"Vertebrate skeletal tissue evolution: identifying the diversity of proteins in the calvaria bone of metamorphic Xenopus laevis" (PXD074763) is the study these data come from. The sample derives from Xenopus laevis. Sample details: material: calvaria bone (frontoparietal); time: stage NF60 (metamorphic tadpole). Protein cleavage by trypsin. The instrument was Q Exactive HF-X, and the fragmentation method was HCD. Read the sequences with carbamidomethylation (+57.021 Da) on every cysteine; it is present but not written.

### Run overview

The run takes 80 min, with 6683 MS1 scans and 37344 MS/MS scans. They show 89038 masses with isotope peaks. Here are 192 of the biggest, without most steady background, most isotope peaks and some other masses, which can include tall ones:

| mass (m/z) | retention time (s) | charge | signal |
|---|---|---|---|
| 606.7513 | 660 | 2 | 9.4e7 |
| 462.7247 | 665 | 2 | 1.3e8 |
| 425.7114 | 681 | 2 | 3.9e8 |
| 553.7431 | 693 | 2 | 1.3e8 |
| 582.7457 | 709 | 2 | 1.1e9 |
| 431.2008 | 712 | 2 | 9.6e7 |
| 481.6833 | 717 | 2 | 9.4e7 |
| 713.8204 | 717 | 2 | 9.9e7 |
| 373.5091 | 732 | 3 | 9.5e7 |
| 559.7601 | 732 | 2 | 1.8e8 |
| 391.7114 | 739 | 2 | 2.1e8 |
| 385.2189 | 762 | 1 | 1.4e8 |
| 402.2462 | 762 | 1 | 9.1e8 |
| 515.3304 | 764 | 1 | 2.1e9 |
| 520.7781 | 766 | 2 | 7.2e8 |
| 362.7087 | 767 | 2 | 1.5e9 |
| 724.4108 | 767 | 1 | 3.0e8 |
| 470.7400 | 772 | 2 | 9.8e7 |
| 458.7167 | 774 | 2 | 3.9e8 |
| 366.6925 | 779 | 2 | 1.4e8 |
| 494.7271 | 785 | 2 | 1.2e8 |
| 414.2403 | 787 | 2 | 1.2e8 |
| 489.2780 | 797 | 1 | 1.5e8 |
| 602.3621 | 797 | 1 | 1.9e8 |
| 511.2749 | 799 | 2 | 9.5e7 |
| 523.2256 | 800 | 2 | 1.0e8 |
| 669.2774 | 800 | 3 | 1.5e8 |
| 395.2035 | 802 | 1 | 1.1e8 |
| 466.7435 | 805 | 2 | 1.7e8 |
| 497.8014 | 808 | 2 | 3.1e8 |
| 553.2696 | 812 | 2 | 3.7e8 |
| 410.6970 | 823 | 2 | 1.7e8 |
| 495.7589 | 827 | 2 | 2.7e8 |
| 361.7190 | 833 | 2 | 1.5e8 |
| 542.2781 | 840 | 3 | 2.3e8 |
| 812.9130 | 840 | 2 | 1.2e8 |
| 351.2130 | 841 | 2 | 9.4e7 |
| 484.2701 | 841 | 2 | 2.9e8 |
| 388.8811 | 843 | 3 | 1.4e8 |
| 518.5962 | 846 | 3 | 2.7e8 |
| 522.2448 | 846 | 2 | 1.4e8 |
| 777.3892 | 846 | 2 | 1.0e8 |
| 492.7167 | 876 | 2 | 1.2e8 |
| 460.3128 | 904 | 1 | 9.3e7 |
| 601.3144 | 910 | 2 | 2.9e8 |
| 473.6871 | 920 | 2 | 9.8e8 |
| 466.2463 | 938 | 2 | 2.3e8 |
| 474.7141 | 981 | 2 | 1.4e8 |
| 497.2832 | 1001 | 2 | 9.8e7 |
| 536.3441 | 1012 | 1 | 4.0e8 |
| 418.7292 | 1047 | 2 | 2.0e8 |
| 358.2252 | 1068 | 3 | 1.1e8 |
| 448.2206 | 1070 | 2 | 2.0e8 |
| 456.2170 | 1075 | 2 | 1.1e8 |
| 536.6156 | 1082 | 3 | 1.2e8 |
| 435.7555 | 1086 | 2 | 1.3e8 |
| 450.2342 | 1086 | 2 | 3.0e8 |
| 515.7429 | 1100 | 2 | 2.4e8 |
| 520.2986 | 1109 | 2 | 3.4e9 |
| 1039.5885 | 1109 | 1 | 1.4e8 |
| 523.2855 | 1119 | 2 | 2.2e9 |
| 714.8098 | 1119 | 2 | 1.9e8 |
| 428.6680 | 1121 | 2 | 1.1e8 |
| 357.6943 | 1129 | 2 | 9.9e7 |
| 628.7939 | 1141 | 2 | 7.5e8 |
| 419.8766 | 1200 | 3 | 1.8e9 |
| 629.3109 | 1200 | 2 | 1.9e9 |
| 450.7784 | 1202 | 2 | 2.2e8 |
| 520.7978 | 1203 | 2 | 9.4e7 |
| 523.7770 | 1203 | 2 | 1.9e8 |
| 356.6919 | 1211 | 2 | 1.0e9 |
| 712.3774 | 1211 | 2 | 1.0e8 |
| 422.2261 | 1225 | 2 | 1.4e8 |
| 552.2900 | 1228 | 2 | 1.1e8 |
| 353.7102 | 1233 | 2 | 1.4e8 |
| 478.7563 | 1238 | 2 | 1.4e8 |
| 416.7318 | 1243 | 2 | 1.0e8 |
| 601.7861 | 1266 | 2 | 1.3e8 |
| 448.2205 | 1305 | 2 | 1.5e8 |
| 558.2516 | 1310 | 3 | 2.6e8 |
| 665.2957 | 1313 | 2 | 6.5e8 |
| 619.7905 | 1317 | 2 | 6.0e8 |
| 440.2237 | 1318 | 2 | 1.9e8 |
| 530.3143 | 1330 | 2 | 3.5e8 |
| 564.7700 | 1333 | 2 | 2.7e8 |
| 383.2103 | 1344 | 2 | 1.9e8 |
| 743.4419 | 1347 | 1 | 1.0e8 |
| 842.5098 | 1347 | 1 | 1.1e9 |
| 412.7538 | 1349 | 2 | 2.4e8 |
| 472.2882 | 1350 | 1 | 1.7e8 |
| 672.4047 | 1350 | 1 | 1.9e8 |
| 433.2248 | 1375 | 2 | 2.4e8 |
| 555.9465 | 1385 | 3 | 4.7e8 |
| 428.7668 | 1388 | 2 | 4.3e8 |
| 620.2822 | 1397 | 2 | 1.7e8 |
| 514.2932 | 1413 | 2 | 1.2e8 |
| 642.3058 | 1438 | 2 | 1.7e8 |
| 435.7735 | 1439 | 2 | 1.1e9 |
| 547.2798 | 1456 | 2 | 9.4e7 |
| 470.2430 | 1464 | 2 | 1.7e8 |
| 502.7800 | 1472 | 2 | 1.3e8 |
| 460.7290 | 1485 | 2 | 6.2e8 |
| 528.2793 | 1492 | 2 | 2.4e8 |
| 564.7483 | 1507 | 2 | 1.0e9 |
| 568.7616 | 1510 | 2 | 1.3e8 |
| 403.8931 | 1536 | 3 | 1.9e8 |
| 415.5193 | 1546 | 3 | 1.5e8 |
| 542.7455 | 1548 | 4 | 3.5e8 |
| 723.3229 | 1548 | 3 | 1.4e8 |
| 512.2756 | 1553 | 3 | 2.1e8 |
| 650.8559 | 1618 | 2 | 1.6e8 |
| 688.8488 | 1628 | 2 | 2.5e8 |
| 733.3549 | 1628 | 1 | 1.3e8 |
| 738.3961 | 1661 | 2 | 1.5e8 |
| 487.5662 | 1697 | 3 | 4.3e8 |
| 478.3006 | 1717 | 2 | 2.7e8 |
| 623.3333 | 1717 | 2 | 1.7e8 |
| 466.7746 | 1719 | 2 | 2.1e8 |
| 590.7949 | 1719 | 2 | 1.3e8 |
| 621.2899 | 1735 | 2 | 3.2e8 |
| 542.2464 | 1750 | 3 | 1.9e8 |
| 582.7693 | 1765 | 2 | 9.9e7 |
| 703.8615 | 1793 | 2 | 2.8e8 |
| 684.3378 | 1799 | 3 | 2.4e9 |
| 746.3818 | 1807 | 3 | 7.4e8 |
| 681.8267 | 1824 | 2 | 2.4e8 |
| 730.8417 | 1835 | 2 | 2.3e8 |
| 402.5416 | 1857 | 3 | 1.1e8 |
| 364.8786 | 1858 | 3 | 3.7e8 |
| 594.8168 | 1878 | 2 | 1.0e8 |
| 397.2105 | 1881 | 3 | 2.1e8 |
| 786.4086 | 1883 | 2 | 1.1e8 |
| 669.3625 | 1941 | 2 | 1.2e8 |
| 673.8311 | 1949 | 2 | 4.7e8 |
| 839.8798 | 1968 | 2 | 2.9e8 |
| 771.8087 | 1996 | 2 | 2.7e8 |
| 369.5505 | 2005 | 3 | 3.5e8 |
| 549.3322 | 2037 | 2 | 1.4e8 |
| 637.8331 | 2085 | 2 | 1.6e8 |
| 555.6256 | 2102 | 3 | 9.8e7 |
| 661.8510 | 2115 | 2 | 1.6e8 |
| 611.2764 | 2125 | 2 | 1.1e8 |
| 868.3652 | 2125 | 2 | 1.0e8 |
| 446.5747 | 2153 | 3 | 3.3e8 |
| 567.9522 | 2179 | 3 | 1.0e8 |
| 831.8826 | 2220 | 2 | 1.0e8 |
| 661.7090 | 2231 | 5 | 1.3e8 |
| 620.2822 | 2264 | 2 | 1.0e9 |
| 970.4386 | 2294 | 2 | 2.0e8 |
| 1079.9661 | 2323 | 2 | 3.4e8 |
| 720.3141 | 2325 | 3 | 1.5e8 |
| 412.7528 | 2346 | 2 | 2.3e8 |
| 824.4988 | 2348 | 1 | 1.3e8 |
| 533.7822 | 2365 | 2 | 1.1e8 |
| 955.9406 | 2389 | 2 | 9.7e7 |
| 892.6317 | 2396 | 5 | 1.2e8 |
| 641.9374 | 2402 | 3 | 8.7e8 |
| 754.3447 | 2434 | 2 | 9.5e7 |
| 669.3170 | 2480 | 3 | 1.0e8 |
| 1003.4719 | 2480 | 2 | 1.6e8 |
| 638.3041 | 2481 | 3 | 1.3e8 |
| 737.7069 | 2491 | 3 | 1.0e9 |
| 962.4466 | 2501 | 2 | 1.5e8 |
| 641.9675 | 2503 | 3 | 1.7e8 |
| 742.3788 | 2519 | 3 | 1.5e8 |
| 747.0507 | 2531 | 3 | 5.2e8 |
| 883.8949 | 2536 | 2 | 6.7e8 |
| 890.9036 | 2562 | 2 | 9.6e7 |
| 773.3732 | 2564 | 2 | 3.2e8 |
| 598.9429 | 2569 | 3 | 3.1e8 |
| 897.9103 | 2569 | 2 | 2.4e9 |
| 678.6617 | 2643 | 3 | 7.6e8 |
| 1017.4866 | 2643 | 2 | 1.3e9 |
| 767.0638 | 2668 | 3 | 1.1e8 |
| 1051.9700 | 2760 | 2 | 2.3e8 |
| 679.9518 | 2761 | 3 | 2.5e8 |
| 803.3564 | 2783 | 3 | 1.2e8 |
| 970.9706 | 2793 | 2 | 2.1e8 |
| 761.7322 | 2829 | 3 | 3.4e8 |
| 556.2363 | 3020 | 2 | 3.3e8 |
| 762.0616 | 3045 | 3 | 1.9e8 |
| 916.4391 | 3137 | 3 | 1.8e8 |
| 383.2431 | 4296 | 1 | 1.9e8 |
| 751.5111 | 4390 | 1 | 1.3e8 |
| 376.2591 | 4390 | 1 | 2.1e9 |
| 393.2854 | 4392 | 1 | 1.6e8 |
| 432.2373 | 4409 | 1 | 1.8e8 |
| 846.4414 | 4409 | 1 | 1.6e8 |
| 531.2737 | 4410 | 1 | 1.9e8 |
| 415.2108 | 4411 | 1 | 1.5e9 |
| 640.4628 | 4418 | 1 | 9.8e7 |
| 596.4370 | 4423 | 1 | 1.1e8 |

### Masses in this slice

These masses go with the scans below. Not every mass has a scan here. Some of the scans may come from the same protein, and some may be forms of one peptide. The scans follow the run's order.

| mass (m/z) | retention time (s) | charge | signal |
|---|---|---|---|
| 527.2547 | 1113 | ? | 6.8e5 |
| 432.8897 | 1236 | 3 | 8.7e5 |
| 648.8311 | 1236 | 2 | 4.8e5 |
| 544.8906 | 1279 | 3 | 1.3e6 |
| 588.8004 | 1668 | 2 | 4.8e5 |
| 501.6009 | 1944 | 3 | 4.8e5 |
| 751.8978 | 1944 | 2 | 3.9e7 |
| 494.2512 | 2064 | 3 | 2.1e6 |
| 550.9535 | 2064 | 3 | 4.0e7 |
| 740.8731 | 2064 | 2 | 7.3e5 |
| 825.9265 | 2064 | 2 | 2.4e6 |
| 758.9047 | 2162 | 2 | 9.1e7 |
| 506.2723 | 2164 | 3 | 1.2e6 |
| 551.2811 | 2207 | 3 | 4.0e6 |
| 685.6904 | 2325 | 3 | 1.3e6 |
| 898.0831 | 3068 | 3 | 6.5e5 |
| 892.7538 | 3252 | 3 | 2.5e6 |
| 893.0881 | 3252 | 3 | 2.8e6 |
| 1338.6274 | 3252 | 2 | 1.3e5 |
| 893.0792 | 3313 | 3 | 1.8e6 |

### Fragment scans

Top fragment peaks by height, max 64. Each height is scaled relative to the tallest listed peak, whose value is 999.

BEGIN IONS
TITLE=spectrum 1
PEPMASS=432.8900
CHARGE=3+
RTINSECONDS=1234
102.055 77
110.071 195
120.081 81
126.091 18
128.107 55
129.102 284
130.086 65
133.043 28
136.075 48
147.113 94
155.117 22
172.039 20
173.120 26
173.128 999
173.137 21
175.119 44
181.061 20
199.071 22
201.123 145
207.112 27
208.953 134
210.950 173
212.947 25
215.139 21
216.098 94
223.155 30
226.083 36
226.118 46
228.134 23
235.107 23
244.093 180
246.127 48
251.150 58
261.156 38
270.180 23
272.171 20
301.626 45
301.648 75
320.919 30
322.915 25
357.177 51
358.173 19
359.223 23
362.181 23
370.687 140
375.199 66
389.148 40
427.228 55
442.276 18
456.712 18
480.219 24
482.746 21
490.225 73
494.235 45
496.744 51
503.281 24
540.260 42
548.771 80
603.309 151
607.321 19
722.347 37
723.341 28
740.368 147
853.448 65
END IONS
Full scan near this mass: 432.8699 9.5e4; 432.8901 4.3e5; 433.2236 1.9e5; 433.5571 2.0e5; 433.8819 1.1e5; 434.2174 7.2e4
Putative peptide: SLNELHLDNNK (confidence 0.99)
Peak assignments:
102.06,E immonium
110.07,H immonium
129.10,y1-18
130.09,y1-17
147.11,y1
173.13,a2
201.12,b2
216.10,NE-28 internal
223.16,LH-28 internal
226.08,NE-18 internal
228.13,LN internal
244.09,NE internal
251.15,LH internal
261.16,y2
357.18,LNE internal
358.17,y3-17
370.69,y6^2+
375.20,y3
427.23,y7^2+
480.22,HLDN internal
482.75,y8-18^2+
490.23,y4
494.24,NELH internal
548.77,y9^2+
603.31,y5
723.34,y6-17
740.37,y6
853.45,y7

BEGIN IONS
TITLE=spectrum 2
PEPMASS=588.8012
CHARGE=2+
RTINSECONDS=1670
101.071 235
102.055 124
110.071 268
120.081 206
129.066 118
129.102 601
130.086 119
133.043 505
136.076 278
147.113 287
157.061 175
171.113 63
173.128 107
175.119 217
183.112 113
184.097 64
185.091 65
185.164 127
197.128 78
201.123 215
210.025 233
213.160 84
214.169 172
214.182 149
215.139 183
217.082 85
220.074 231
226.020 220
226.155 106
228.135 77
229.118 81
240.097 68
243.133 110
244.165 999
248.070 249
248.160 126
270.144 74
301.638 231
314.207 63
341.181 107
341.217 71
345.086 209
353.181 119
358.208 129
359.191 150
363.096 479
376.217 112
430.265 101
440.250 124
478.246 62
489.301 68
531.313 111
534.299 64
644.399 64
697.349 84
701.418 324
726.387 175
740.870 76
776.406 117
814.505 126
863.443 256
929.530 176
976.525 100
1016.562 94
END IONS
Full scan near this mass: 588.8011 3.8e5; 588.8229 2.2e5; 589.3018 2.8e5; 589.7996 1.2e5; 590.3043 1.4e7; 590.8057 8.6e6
Putative peptide: CSDLGLTSVPK (confidence 0.99)
Peak assignments:
129.10,y1-18
130.09,y1-17
133.04,a1
147.11,y1
220.07,a2
226.16,y2-18
244.17,y2
248.07,b2
345.09,b3-18
359.19,GLTS internal
363.10,b3
430.27,y4
531.31,y5
644.40,y6
701.42,y7
814.51,y8
929.53,y9
1016.56,y10

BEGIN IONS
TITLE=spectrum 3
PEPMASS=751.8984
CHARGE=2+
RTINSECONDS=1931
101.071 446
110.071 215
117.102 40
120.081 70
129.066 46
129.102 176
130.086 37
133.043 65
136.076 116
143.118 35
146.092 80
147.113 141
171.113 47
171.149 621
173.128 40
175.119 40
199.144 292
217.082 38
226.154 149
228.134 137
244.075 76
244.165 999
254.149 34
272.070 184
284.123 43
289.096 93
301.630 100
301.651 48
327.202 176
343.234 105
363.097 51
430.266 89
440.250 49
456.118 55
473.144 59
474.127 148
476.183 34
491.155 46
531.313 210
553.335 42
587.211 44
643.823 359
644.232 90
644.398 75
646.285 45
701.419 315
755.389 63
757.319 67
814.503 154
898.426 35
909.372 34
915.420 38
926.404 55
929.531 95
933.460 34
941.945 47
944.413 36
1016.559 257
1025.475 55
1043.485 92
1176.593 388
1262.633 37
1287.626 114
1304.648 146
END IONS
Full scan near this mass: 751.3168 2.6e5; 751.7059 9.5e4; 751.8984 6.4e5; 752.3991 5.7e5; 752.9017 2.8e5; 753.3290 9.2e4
Compared with scan 2, this peptide measures about 326.19 Da heavier. Shared peaks include scan 2's y2, y4, y5, y6, y7, y8, y9 and y10.
Putative peptide: VVQCSDLGLTSVPK (confidence 0.99)
Peak assignments:
101.07,Q immonium
129.10,y1-18
130.09,y1-17
133.04,C(cam) immonium
143.12,LG-28 internal
147.11,y1
171.11,LG internal
171.15,a2
199.14,b2
226.15,y2-18
228.13,VQ internal
244.17,y2
289.10,QC internal
327.20,b3
343.23,y3
363.10,CSD internal
430.27,y4
476.18,CSDL internal
491.16,QCSD internal
531.31,y5
643.82,y12-18^2+
644.40,y6
701.42,y7
814.50,y8
929.53,y9
1016.56,y10
1176.59,y11
1287.63,y12-17
1304.65,y12

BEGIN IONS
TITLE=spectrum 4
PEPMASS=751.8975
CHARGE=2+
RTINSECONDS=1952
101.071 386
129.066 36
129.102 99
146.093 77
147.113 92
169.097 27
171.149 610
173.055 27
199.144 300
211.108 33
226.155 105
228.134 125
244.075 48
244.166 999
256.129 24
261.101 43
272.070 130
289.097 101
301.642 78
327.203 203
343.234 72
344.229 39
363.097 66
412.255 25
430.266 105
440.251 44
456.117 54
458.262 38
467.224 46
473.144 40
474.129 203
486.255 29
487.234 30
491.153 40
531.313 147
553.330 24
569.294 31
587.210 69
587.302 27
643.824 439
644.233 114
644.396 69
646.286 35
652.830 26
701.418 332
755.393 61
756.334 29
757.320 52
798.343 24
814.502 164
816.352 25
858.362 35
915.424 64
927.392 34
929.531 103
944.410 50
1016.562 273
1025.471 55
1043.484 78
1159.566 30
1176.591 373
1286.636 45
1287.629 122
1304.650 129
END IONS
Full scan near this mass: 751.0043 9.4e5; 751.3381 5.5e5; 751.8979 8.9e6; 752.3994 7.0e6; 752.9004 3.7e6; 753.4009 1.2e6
The same precursor as scan 3 and at about the same time. Recurring here: that scan's y5, y6, y7, y8, y9, y10, y11 and y12.
Putative peptide: VVQCSDLGLTSVPK (confidence 0.99)
Peak assignments:
101.07,Q immonium
129.10,y1-18
147.11,y1
171.15,a2
199.14,b2
226.16,y2-18
228.13,VQ internal
244.17,y2
261.10,QC-28 internal
289.10,QC internal
327.20,b3
343.23,y3
363.10,CSD internal
412.26,y4-18
430.27,y4
487.23,b4
491.15,QCSD internal
531.31,y5
643.82,y12-18^2+
644.40,y6
652.83,y12^2+
701.42,y7
814.50,y8
929.53,y9
1016.56,y10
1159.57,y11-17
1176.59,y11
1286.64,y12-18
1287.63,y12-17
1304.65,y12

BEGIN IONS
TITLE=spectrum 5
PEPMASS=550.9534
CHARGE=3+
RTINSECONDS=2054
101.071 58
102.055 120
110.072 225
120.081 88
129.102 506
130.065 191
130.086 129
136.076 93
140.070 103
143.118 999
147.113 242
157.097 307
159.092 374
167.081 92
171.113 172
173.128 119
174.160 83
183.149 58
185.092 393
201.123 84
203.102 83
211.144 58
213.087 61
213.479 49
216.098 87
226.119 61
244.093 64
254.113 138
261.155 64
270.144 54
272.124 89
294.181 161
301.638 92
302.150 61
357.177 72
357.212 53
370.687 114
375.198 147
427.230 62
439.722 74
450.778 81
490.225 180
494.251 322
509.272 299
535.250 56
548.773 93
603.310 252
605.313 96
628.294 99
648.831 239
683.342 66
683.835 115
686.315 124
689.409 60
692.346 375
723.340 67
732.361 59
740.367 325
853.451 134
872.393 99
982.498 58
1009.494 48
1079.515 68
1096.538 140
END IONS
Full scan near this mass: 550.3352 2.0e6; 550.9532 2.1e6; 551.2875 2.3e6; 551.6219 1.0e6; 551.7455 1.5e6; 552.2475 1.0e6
Compared with scan 1, the neutral mass is about 354.19 Da heavier. Shared peaks include that scan's y3, y4, y5, y6, y6^2+, y7, y7^2+ and y9^2+.
Putative peptide: GLPSSLNELHLDNNK (confidence 0.99)
Peak assignments:
102.06,E immonium
110.07,H immonium
129.10,y1-18
130.09,y1-17
143.12,a2
147.11,y1
157.10,PS-28 internal
167.08,PS-18 internal
171.11,b2
173.13,SL-28 internal
183.15,LP-28 internal
185.09,PS internal
201.12,SL internal
211.14,LP internal
216.10,NE-28 internal
244.09,NE internal
254.11,PSS-18 internal
261.16,y2
272.12,PSS internal
357.18,LNE internal
370.69,y6^2+
375.20,y3
427.23,y7^2+
490.23,y4
494.25,y13^3+
548.77,y9^2+
603.31,y5
605.31,y10^2+
628.29,PSSLNE internal
648.83,y11^2+
683.34,y12-18^2+
683.84,y12-17^2+
692.35,y12^2+
723.34,y6-17
732.36,y13-17^2+
740.37,y6
853.45,y7
982.50,y8
1079.52,y9-17
1096.54,y9

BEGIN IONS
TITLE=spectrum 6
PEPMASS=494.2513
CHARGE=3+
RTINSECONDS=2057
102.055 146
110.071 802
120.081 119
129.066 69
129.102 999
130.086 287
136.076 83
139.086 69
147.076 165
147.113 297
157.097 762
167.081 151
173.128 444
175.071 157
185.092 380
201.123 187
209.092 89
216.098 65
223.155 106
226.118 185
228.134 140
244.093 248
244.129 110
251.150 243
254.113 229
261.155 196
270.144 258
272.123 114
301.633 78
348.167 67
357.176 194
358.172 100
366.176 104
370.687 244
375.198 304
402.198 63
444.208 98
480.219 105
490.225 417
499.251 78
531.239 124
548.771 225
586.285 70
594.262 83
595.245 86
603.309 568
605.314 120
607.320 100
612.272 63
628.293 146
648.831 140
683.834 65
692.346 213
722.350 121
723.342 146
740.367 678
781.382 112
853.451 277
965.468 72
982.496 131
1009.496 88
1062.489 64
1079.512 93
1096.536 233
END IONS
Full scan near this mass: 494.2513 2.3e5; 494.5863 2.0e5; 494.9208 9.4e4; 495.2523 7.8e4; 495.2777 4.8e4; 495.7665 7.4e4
Relative to scan 5, this peptide measures about 170.11 Da lighter. The two peak together, so the shorter may have broken off the longer in the ion source. The peaks in common include scan 5's y6^2+, y7, y8, y9, y9^2+, y10^2+, y11^2+ and y12^2+.
Putative peptide: PSSLNELHLDNNK (confidence 0.99)
Peak assignments:
102.06,E immonium
110.07,H immonium
129.10,y1-18
130.09,y1-17
147.08,SS-28 internal
147.11,y1
157.10,a2
167.08,b2-18
173.13,SL-28 internal
175.07,SS internal
185.09,b2
201.12,SL internal
216.10,NE-28 internal
223.16,LH-28 internal
228.13,LN internal
244.09,NE internal
244.13,a3
251.15,LH internal
254.11,b3-18
261.16,y2
272.12,b3
357.18,LNE internal
358.17,y3-17
366.18,HLD internal
370.69,y6^2+
375.20,y3
402.20,SSLN internal
444.21,SLNE internal
480.22,HLDN internal
490.23,y4
499.25,b5
548.77,y9^2+
586.29,y5-17
603.31,y5
605.31,y10^2+
628.29,b6
648.83,y11^2+
683.83,y12-17^2+
692.35,y12^2+
722.35,y6-18
723.34,y6-17
740.37,y6
853.45,y7
965.47,y8-17
982.50,y8
1079.51,y9-17
1096.54,y9

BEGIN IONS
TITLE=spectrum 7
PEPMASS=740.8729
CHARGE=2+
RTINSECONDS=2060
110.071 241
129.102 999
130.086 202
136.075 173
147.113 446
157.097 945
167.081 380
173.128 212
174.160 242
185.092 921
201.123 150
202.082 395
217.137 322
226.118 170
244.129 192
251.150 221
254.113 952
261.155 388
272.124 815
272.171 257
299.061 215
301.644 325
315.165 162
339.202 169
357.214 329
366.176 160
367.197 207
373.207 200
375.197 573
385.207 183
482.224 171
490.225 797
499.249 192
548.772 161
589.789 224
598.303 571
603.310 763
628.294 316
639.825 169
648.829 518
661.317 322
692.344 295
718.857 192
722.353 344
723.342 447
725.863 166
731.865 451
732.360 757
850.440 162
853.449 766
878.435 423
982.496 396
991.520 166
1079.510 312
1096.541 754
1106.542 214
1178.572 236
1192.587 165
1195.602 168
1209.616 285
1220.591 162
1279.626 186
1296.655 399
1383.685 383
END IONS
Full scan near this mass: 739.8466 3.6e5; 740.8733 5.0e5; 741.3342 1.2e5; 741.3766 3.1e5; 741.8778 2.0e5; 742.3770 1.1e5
Same neutral mass as scan 6, at another charge and at about the same time. Shared peaks include that scan's y4, y5, y7, y8, y9, y9^2+, y11^2+ and y12^2+.
Putative peptide: PSSLNELHLDNNK (confidence 0.99)
Peak assignments:
110.07,H immonium
129.10,y1-18
130.09,y1-17
147.11,y1
157.10,a2
167.08,b2-18
173.13,SL-28 internal
185.09,b2
201.12,SL internal
244.13,a3
251.15,LH internal
254.11,b3-18
261.16,y2
272.12,b3
315.17,SLN internal
357.21,a4
366.18,HLD internal
367.20,b4-18
375.20,y3
385.21,b4
482.22,b5-17
490.23,y4
499.25,b5
548.77,y9^2+
603.31,y5
628.29,b6
639.83,y11-18^2+
648.83,y11^2+
692.34,y12^2+
722.35,y6-18
723.34,y6-17
731.87,prec-18^2+
732.36,prec-17^2+
850.44,a8
853.45,y7
878.44,b8
982.50,y8
991.52,b9
1079.51,y9-17
1096.54,y9
1106.54,b10
1192.59,y10-17
1209.62,y10
1220.59,b11
1279.63,y11-17
1296.66,y11
1383.69,y12

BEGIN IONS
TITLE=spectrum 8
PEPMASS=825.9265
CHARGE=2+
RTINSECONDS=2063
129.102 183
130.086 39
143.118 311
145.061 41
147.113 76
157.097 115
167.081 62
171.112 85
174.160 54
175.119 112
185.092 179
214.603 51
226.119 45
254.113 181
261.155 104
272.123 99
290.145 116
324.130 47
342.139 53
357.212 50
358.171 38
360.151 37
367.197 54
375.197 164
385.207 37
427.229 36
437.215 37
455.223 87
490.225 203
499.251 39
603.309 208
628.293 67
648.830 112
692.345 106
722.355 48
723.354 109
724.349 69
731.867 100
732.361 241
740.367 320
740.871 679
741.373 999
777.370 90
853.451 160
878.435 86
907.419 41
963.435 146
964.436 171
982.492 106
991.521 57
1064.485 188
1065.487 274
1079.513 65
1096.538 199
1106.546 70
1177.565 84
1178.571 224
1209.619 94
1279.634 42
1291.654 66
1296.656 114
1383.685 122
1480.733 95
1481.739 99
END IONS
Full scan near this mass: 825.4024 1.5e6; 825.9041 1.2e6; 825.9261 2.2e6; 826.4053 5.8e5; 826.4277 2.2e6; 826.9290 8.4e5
Same neutral mass as scan 5, at another charge and at about the same time. Shared peaks include scan 5's y5, y6, y7, y7^2+, y8, y9, y11^2+ and y12^2+.
Putative peptide: GLPSSLNELHLDNNK (confidence 0.99)
Peak assignments:
129.10,y1-18
130.09,y1-17
143.12,a2
147.11,y1
157.10,PS-28 internal
167.08,PS-18 internal
171.11,b2
185.09,PS internal
254.11,PSS-18 internal
261.16,y2
272.12,PSS internal
358.17,y3-17
375.20,y3
385.21,LPSS internal
427.23,y7^2+
490.23,y4
499.25,PSSLN internal
603.31,y5
628.29,PSSLNE internal
648.83,y11^2+
692.35,y12^2+
722.36,y6-18
731.87,y13-18^2+
732.36,y13-17^2+
740.37,y6
740.87,y13^2+
741.37,y13^2+ 13C
853.45,y7
982.49,y8
1079.51,y9-17
1096.54,y9
1209.62,y10
1279.63,y11-17
1296.66,y11
1383.69,y12
1480.73,y13
1481.74,y13 13C
Probable second peptide in the scan: SGAGSLLTGEGTTLDDR/2 at m/z 825.40, with b2 145.06, y1 175.12, y2 290.15, b5 360.15, y7 777.37, y9 963.44, y10 1064.49, y11 1177.57

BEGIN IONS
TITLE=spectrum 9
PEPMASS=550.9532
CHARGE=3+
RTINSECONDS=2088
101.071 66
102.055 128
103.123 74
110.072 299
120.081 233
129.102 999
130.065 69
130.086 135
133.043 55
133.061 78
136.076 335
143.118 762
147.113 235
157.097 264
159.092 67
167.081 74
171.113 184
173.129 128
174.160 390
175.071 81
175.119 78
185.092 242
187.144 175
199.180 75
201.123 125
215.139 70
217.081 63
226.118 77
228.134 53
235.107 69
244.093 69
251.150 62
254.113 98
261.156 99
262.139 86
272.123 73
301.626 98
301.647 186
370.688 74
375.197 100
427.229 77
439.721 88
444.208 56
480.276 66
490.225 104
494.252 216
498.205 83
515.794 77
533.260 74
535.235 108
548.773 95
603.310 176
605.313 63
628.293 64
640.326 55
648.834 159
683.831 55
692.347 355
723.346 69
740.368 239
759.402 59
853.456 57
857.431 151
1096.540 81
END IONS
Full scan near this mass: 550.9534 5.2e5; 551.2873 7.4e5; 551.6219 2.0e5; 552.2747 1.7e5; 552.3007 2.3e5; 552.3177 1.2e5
Same precursor as scan 5. Recurring here: that scan's y7, y7^2+, y9, y9^2+, y10^2+, y11^2+, y12^2+ and y13^3+.
Putative peptide: GLPSSLNELHLDNNK (confidence 0.99)
Peak assignments:
102.06,E immonium
110.07,H immonium
129.10,y1-18
130.09,y1-17
143.12,a2
147.11,y1
171.11,b2
254.11,PSS-18 internal
261.16,y2
272.12,PSS internal
370.69,y6^2+
375.20,y3
427.23,y7^2+
444.21,SLNE internal
490.23,y4
494.25,y13^3+
548.77,y9^2+
603.31,y5
605.31,y10^2+
628.29,PSSLNE internal
648.83,y11^2+
683.83,y12-17^2+
692.35,y12^2+
723.35,y6-17
740.37,y6
853.46,y7
1096.54,y9

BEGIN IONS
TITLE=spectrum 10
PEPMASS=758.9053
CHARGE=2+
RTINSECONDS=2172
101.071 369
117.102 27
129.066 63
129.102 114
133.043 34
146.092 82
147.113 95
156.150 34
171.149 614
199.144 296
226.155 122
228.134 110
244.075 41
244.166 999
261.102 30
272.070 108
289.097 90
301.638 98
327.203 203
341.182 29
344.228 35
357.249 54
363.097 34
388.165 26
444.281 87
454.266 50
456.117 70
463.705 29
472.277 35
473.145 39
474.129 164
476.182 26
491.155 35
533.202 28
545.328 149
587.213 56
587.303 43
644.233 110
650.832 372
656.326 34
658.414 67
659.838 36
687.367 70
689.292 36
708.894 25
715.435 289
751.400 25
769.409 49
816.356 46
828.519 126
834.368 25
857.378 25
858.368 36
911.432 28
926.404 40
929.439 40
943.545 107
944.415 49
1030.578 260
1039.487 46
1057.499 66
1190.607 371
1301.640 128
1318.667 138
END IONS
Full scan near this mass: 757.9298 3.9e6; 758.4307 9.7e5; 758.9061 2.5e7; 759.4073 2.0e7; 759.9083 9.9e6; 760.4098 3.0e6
Putative peptide: VVQCSDLGLTSIPK (confidence 0.99)
Peak assignments:
101.07,Q immonium
129.10,y1-18
133.04,C(cam) immonium
147.11,y1
171.15,a2
199.14,b2
226.16,y2-18
228.13,VQ internal
244.17,y2
261.10,QC-28 internal
289.10,QC internal
327.20,b3
357.25,y3
363.10,CSD internal
388.17,VQC internal
444.28,y4
472.28,y9^2+
476.18,CSDL internal
491.16,QCSD internal
545.33,y5
650.83,y12-18^2+
658.41,y6
659.84,y12^2+
689.29,b6
715.44,y7
828.52,y8
943.55,y9
1030.58,y10
1190.61,y11
1301.64,y12-17
1318.67,y12

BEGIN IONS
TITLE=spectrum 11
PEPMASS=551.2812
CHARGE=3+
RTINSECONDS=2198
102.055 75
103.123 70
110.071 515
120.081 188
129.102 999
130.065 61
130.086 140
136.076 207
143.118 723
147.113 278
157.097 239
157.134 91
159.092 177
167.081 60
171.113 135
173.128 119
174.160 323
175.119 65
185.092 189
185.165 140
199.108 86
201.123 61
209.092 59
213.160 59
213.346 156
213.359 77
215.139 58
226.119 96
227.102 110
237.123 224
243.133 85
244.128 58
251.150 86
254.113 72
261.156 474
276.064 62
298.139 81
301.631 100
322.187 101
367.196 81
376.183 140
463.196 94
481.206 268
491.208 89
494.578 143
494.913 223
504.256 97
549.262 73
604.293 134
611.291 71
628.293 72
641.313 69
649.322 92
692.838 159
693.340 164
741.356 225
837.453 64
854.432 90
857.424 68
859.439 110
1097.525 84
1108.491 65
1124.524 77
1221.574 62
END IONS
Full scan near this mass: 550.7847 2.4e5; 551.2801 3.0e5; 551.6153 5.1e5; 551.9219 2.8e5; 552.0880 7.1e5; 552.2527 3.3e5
Relative to scan 8, the neutral mass is about 0.98 Da heavier. Shared peaks include scan 8's b2, y1 and y2. Shifted by that mass: scan 8's y3 to 376.18, y4 to 491.21, y5 to 604.29, y6 to 741.36, y7 to 854.43.
Putative peptide: GLPSSLNELHLDN(deam)NK (confidence 0.95)
Peak assignments:
102.06,E immonium
110.07,H immonium
129.10,y1-18
130.09,y1-17
143.12,a2
147.11,y1
171.11,b2
244.13,y2-17
261.16,y2
376.18,y3
481.21,HLDN(deam) internal
491.21,y4
494.58,y13^3+
494.91,y13^3+ 13C
549.26,y9^2+
604.29,y5
628.29,PSSLNE internal
649.32,y11^2+
692.84,y12^2+
693.34,y12^2+ 13C
741.36,y6
854.43,y7
1097.53,y9

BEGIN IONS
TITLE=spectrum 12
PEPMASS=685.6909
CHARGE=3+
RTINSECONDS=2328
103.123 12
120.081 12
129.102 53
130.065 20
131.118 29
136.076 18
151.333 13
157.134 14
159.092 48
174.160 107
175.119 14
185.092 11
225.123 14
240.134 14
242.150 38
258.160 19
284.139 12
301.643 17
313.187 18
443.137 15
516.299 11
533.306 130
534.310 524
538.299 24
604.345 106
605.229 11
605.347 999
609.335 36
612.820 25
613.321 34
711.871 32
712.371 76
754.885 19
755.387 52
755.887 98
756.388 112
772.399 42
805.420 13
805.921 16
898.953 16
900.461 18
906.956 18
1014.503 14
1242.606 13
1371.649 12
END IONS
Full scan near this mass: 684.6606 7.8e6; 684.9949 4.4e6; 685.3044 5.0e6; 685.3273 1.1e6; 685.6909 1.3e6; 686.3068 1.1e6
Putative peptide: IQAIEKEDLNQYASLYR selected as M+1 (confidence 0.90)
Peak assignments:
136.08,Y immonium
175.12,y1
225.12,b2-17
242.15,b2
313.19,b3
538.30,y4
609.34,y5
772.40,y6
900.46,y7
906.96,y15^2+
1014.50,y8
1242.61,y10
1371.65,y11

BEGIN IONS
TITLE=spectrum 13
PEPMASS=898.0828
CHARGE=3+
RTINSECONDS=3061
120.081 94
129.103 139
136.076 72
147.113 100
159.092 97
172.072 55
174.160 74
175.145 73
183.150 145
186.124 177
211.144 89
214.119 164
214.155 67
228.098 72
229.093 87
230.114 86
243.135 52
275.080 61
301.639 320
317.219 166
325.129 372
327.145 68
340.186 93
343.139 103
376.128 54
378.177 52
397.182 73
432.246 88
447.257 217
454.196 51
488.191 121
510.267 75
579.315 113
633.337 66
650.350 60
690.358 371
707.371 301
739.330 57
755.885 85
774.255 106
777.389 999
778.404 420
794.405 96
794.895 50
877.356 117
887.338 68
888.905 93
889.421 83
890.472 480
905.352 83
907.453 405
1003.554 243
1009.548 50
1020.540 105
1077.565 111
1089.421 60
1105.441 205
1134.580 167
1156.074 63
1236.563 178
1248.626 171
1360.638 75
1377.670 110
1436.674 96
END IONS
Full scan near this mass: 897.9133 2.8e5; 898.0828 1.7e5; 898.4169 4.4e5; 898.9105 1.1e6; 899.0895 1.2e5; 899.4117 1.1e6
Putative peptide: NVNCIEM(ox)GGNPLENGGIEAGAFDGLK (confidence 0.99)
Peak assignments:
120.08,F immonium
129.10,y1-18
147.11,y1
172.07,GN internal
183.15,PL-28 internal
186.12,a2
211.14,PL internal
214.12,b2
229.09,GGN internal
243.14,IE internal
275.08,NC internal
317.22,y3
340.19,PLE internal
376.13,M(ox)GGN internal
432.25,y4
488.19,b4
579.32,y5
650.35,y6
707.37,y7
778.40,y8
794.41,y16^2+
877.36,b7
907.45,y9
1020.54,y10
1077.57,y11
1105.44,b10
1134.58,y12
1248.63,y13
1360.64,y14-17
1377.67,y14

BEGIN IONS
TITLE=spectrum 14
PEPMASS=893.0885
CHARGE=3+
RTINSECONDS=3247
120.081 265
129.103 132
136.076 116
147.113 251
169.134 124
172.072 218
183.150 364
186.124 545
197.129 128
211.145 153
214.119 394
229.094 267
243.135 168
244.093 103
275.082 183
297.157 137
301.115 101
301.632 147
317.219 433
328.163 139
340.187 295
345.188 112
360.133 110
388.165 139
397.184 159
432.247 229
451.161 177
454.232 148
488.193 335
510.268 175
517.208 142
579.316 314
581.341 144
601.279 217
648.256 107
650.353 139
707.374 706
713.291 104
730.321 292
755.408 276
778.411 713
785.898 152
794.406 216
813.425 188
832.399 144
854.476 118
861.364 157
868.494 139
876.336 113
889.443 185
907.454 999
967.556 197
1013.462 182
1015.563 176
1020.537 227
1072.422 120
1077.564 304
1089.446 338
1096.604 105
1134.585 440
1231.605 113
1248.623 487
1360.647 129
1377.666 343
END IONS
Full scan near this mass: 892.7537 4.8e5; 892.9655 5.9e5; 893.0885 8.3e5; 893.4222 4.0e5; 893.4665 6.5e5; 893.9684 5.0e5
Putative peptide: NVNCIEMGGNPLENGGIEAGAFDGLK selected as M+1 (confidence 0.99)
Peak assignments:
120.08,F immonium
129.10,y1-18
147.11,y1
172.07,GN internal
183.15,PL-28 internal
186.12,a2
211.15,PL internal
214.12,b2
229.09,GGN internal
243.14,IE internal
244.09,EN internal
275.08,NC internal
301.12,ENG internal
317.22,y3
328.16,b3
340.19,PLE internal
345.19,y7-18^2+
360.13,MGGN internal
388.17,NCI internal
432.25,y4
454.23,y9^2+
488.19,b4
517.21,NCIE internal
579.32,y5
601.28,b5
650.35,y6
707.37,y7
713.29,b6-17
730.32,b6
778.41,y8
785.90,y16-17^2+
794.41,y16^2+
861.36,b7
889.44,y9-18
907.45,y9
1020.54,y10
1072.42,b10-17
1077.56,y11
1089.45,b10
1134.59,y12
1231.61,y13-17
1248.62,y13
1360.65,y14-17
1377.67,y14

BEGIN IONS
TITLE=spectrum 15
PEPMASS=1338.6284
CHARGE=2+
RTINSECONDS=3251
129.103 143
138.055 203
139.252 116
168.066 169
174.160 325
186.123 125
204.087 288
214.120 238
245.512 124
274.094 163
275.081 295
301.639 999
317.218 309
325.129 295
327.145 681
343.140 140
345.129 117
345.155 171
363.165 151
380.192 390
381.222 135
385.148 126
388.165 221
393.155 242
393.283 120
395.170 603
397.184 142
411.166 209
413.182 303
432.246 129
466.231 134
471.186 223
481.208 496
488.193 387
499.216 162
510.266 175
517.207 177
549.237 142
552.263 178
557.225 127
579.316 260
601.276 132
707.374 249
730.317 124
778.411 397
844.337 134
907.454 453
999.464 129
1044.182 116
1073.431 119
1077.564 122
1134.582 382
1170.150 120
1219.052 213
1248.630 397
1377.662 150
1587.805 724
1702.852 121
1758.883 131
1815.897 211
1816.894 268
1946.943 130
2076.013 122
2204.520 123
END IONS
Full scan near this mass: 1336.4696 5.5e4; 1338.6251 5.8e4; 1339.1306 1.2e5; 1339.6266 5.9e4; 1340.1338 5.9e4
Compared with scan 13, the neutral mass is about 15.98 Da lighter. Recurring here: that scan's y5, y7, y8, y9, y11, y12, y13 and y14.
Putative peptide: NVNCIEMGGNPLENGGIEAGAFDGLK (confidence 0.99)
Peak assignments:
129.10,y1-18
186.12,a2
214.12,b2
317.22,y3
388.17,NCI internal
432.25,y4
488.19,b4
517.21,NCIE internal
579.32,y5
601.28,b5
707.37,y7
730.32,b6
778.41,y8
844.34,b7-17
907.45,y9
1077.56,y11
1134.58,y12
1248.63,y13
1377.66,y14
1587.81,y16
1758.88,y18
1815.90,y19
1816.89,y19 13C
1946.94,y20

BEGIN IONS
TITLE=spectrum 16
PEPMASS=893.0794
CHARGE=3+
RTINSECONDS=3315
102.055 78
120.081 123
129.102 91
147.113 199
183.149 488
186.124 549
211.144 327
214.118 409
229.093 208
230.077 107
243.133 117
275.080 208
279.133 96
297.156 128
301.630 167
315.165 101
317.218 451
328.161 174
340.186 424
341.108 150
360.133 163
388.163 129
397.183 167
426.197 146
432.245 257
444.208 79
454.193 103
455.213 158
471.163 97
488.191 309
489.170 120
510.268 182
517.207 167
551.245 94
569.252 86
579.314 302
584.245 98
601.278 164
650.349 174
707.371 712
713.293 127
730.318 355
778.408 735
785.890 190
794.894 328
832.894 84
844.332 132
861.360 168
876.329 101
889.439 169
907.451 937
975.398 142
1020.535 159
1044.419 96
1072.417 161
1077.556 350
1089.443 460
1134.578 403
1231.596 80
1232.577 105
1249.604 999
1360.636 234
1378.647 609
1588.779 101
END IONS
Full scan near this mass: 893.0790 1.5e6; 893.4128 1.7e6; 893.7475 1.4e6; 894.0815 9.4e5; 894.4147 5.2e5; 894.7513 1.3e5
Relative to scan 15, the neutral mass is about 0.97 Da heavier. Recurring here: scan 15's y3, y4, y5, y7, y8, y9, y11 and y12. Shifted by that mass: scan 15's y13 to 1249.60, y14 to 1378.65, y16 to 1588.78.
Putative peptide: NVNCIEMGGNPLEN(deam)GGIEAGAFDGLK (confidence 0.99)
Peak assignments:
102.06,E immonium
120.08,F immonium
129.10,y1-18
147.11,y1
183.15,PL-28 internal
186.12,a2
211.14,PL internal
214.12,b2
229.09,GGN internal
230.08,N(deam)GG internal
243.13,IE internal
275.08,NC internal
317.22,y3
328.16,b3
340.19,PLE internal
360.13,MGGN internal
388.16,NCI internal
432.25,y4
455.21,PLEN(deam) internal
471.16,b4-17
488.19,b4
517.21,NCIE internal
569.25,PLEN(deam)GG internal
579.31,y5
584.25,b5-17
601.28,b5
650.35,y6
707.37,y7
713.29,b6-17
730.32,b6
778.41,y8
785.89,y16-18^2+
794.89,y16^2+
844.33,b7-17
861.36,b7
889.44,y9-18
907.45,y9
975.40,b9
1020.54,y10
1072.42,b10-17
1077.56,y11
1089.44,b10
1134.58,y12
1231.60,y13-18
1249.60,y13
1360.64,y14-18
1378.65,y14
1588.78,y16

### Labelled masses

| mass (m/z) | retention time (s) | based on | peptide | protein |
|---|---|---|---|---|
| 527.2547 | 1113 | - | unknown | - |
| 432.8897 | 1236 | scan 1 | SLNELHLDNNK | a variant or close relative of bgn |
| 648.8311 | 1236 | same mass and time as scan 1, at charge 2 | SLNELHLDNNK | a variant or close relative of bgn |
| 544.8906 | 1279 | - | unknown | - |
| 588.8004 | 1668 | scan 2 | CSDLGLTSVPK | a variant or close relative of bgn |
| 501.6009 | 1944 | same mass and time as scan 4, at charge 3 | VVQCSDLGLTSVPK | a variant or close relative of bgn |
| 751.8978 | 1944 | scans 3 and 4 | VVQCSDLGLTSVPK | a variant or close relative of bgn |
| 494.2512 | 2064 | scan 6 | PSSLNELHLDNNK | a variant or close relative of bgn |
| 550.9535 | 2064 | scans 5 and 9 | GLPSSLNELHLDNNK | a variant or close relative of bgn |
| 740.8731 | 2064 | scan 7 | PSSLNELHLDNNK | a variant or close relative of bgn |
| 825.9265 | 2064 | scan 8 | GLPSSLNELHLDNNK | a variant or close relative of bgn |
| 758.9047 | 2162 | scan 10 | VVQCSDLGLTSIPK | bgn |
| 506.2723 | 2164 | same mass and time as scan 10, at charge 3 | VVQCSDLGLTSIPK | bgn |
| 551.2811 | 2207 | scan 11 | GLPSSLNELHLDN(deam)NK | a variant or close relative of bgn |
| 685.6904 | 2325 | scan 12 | IQAIEKEDLNQYASLYR selected as M+1 | a variant or close relative of bgn |
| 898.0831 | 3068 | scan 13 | NVNCIEM(ox)GGNPLENGGIEAGAFDGLK | a variant or close relative of bgn |
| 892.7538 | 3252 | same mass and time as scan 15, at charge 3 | NVNCIEMGGNPLENGGIEAGAFDGLK | a variant or close relative of bgn |
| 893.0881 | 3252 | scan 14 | NVNCIEMGGNPLENGGIEAGAFDGLK selected as M+1 | a variant or close relative of bgn |
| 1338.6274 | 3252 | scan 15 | NVNCIEMGGNPLENGGIEAGAFDGLK | a variant or close relative of bgn |
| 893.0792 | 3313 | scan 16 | NVNCIEMGGNPLEN(deam)GGIEAGAFDGLK | a variant or close relative of bgn |

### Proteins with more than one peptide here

- Scans 1, 2, 3, 4, 5, 6, 7, 8, 9, 10, 11, 12, 13, 14, 15 and 16: 8 peptides of Biglycan (bgn, Q9IB75) or of its close relatives.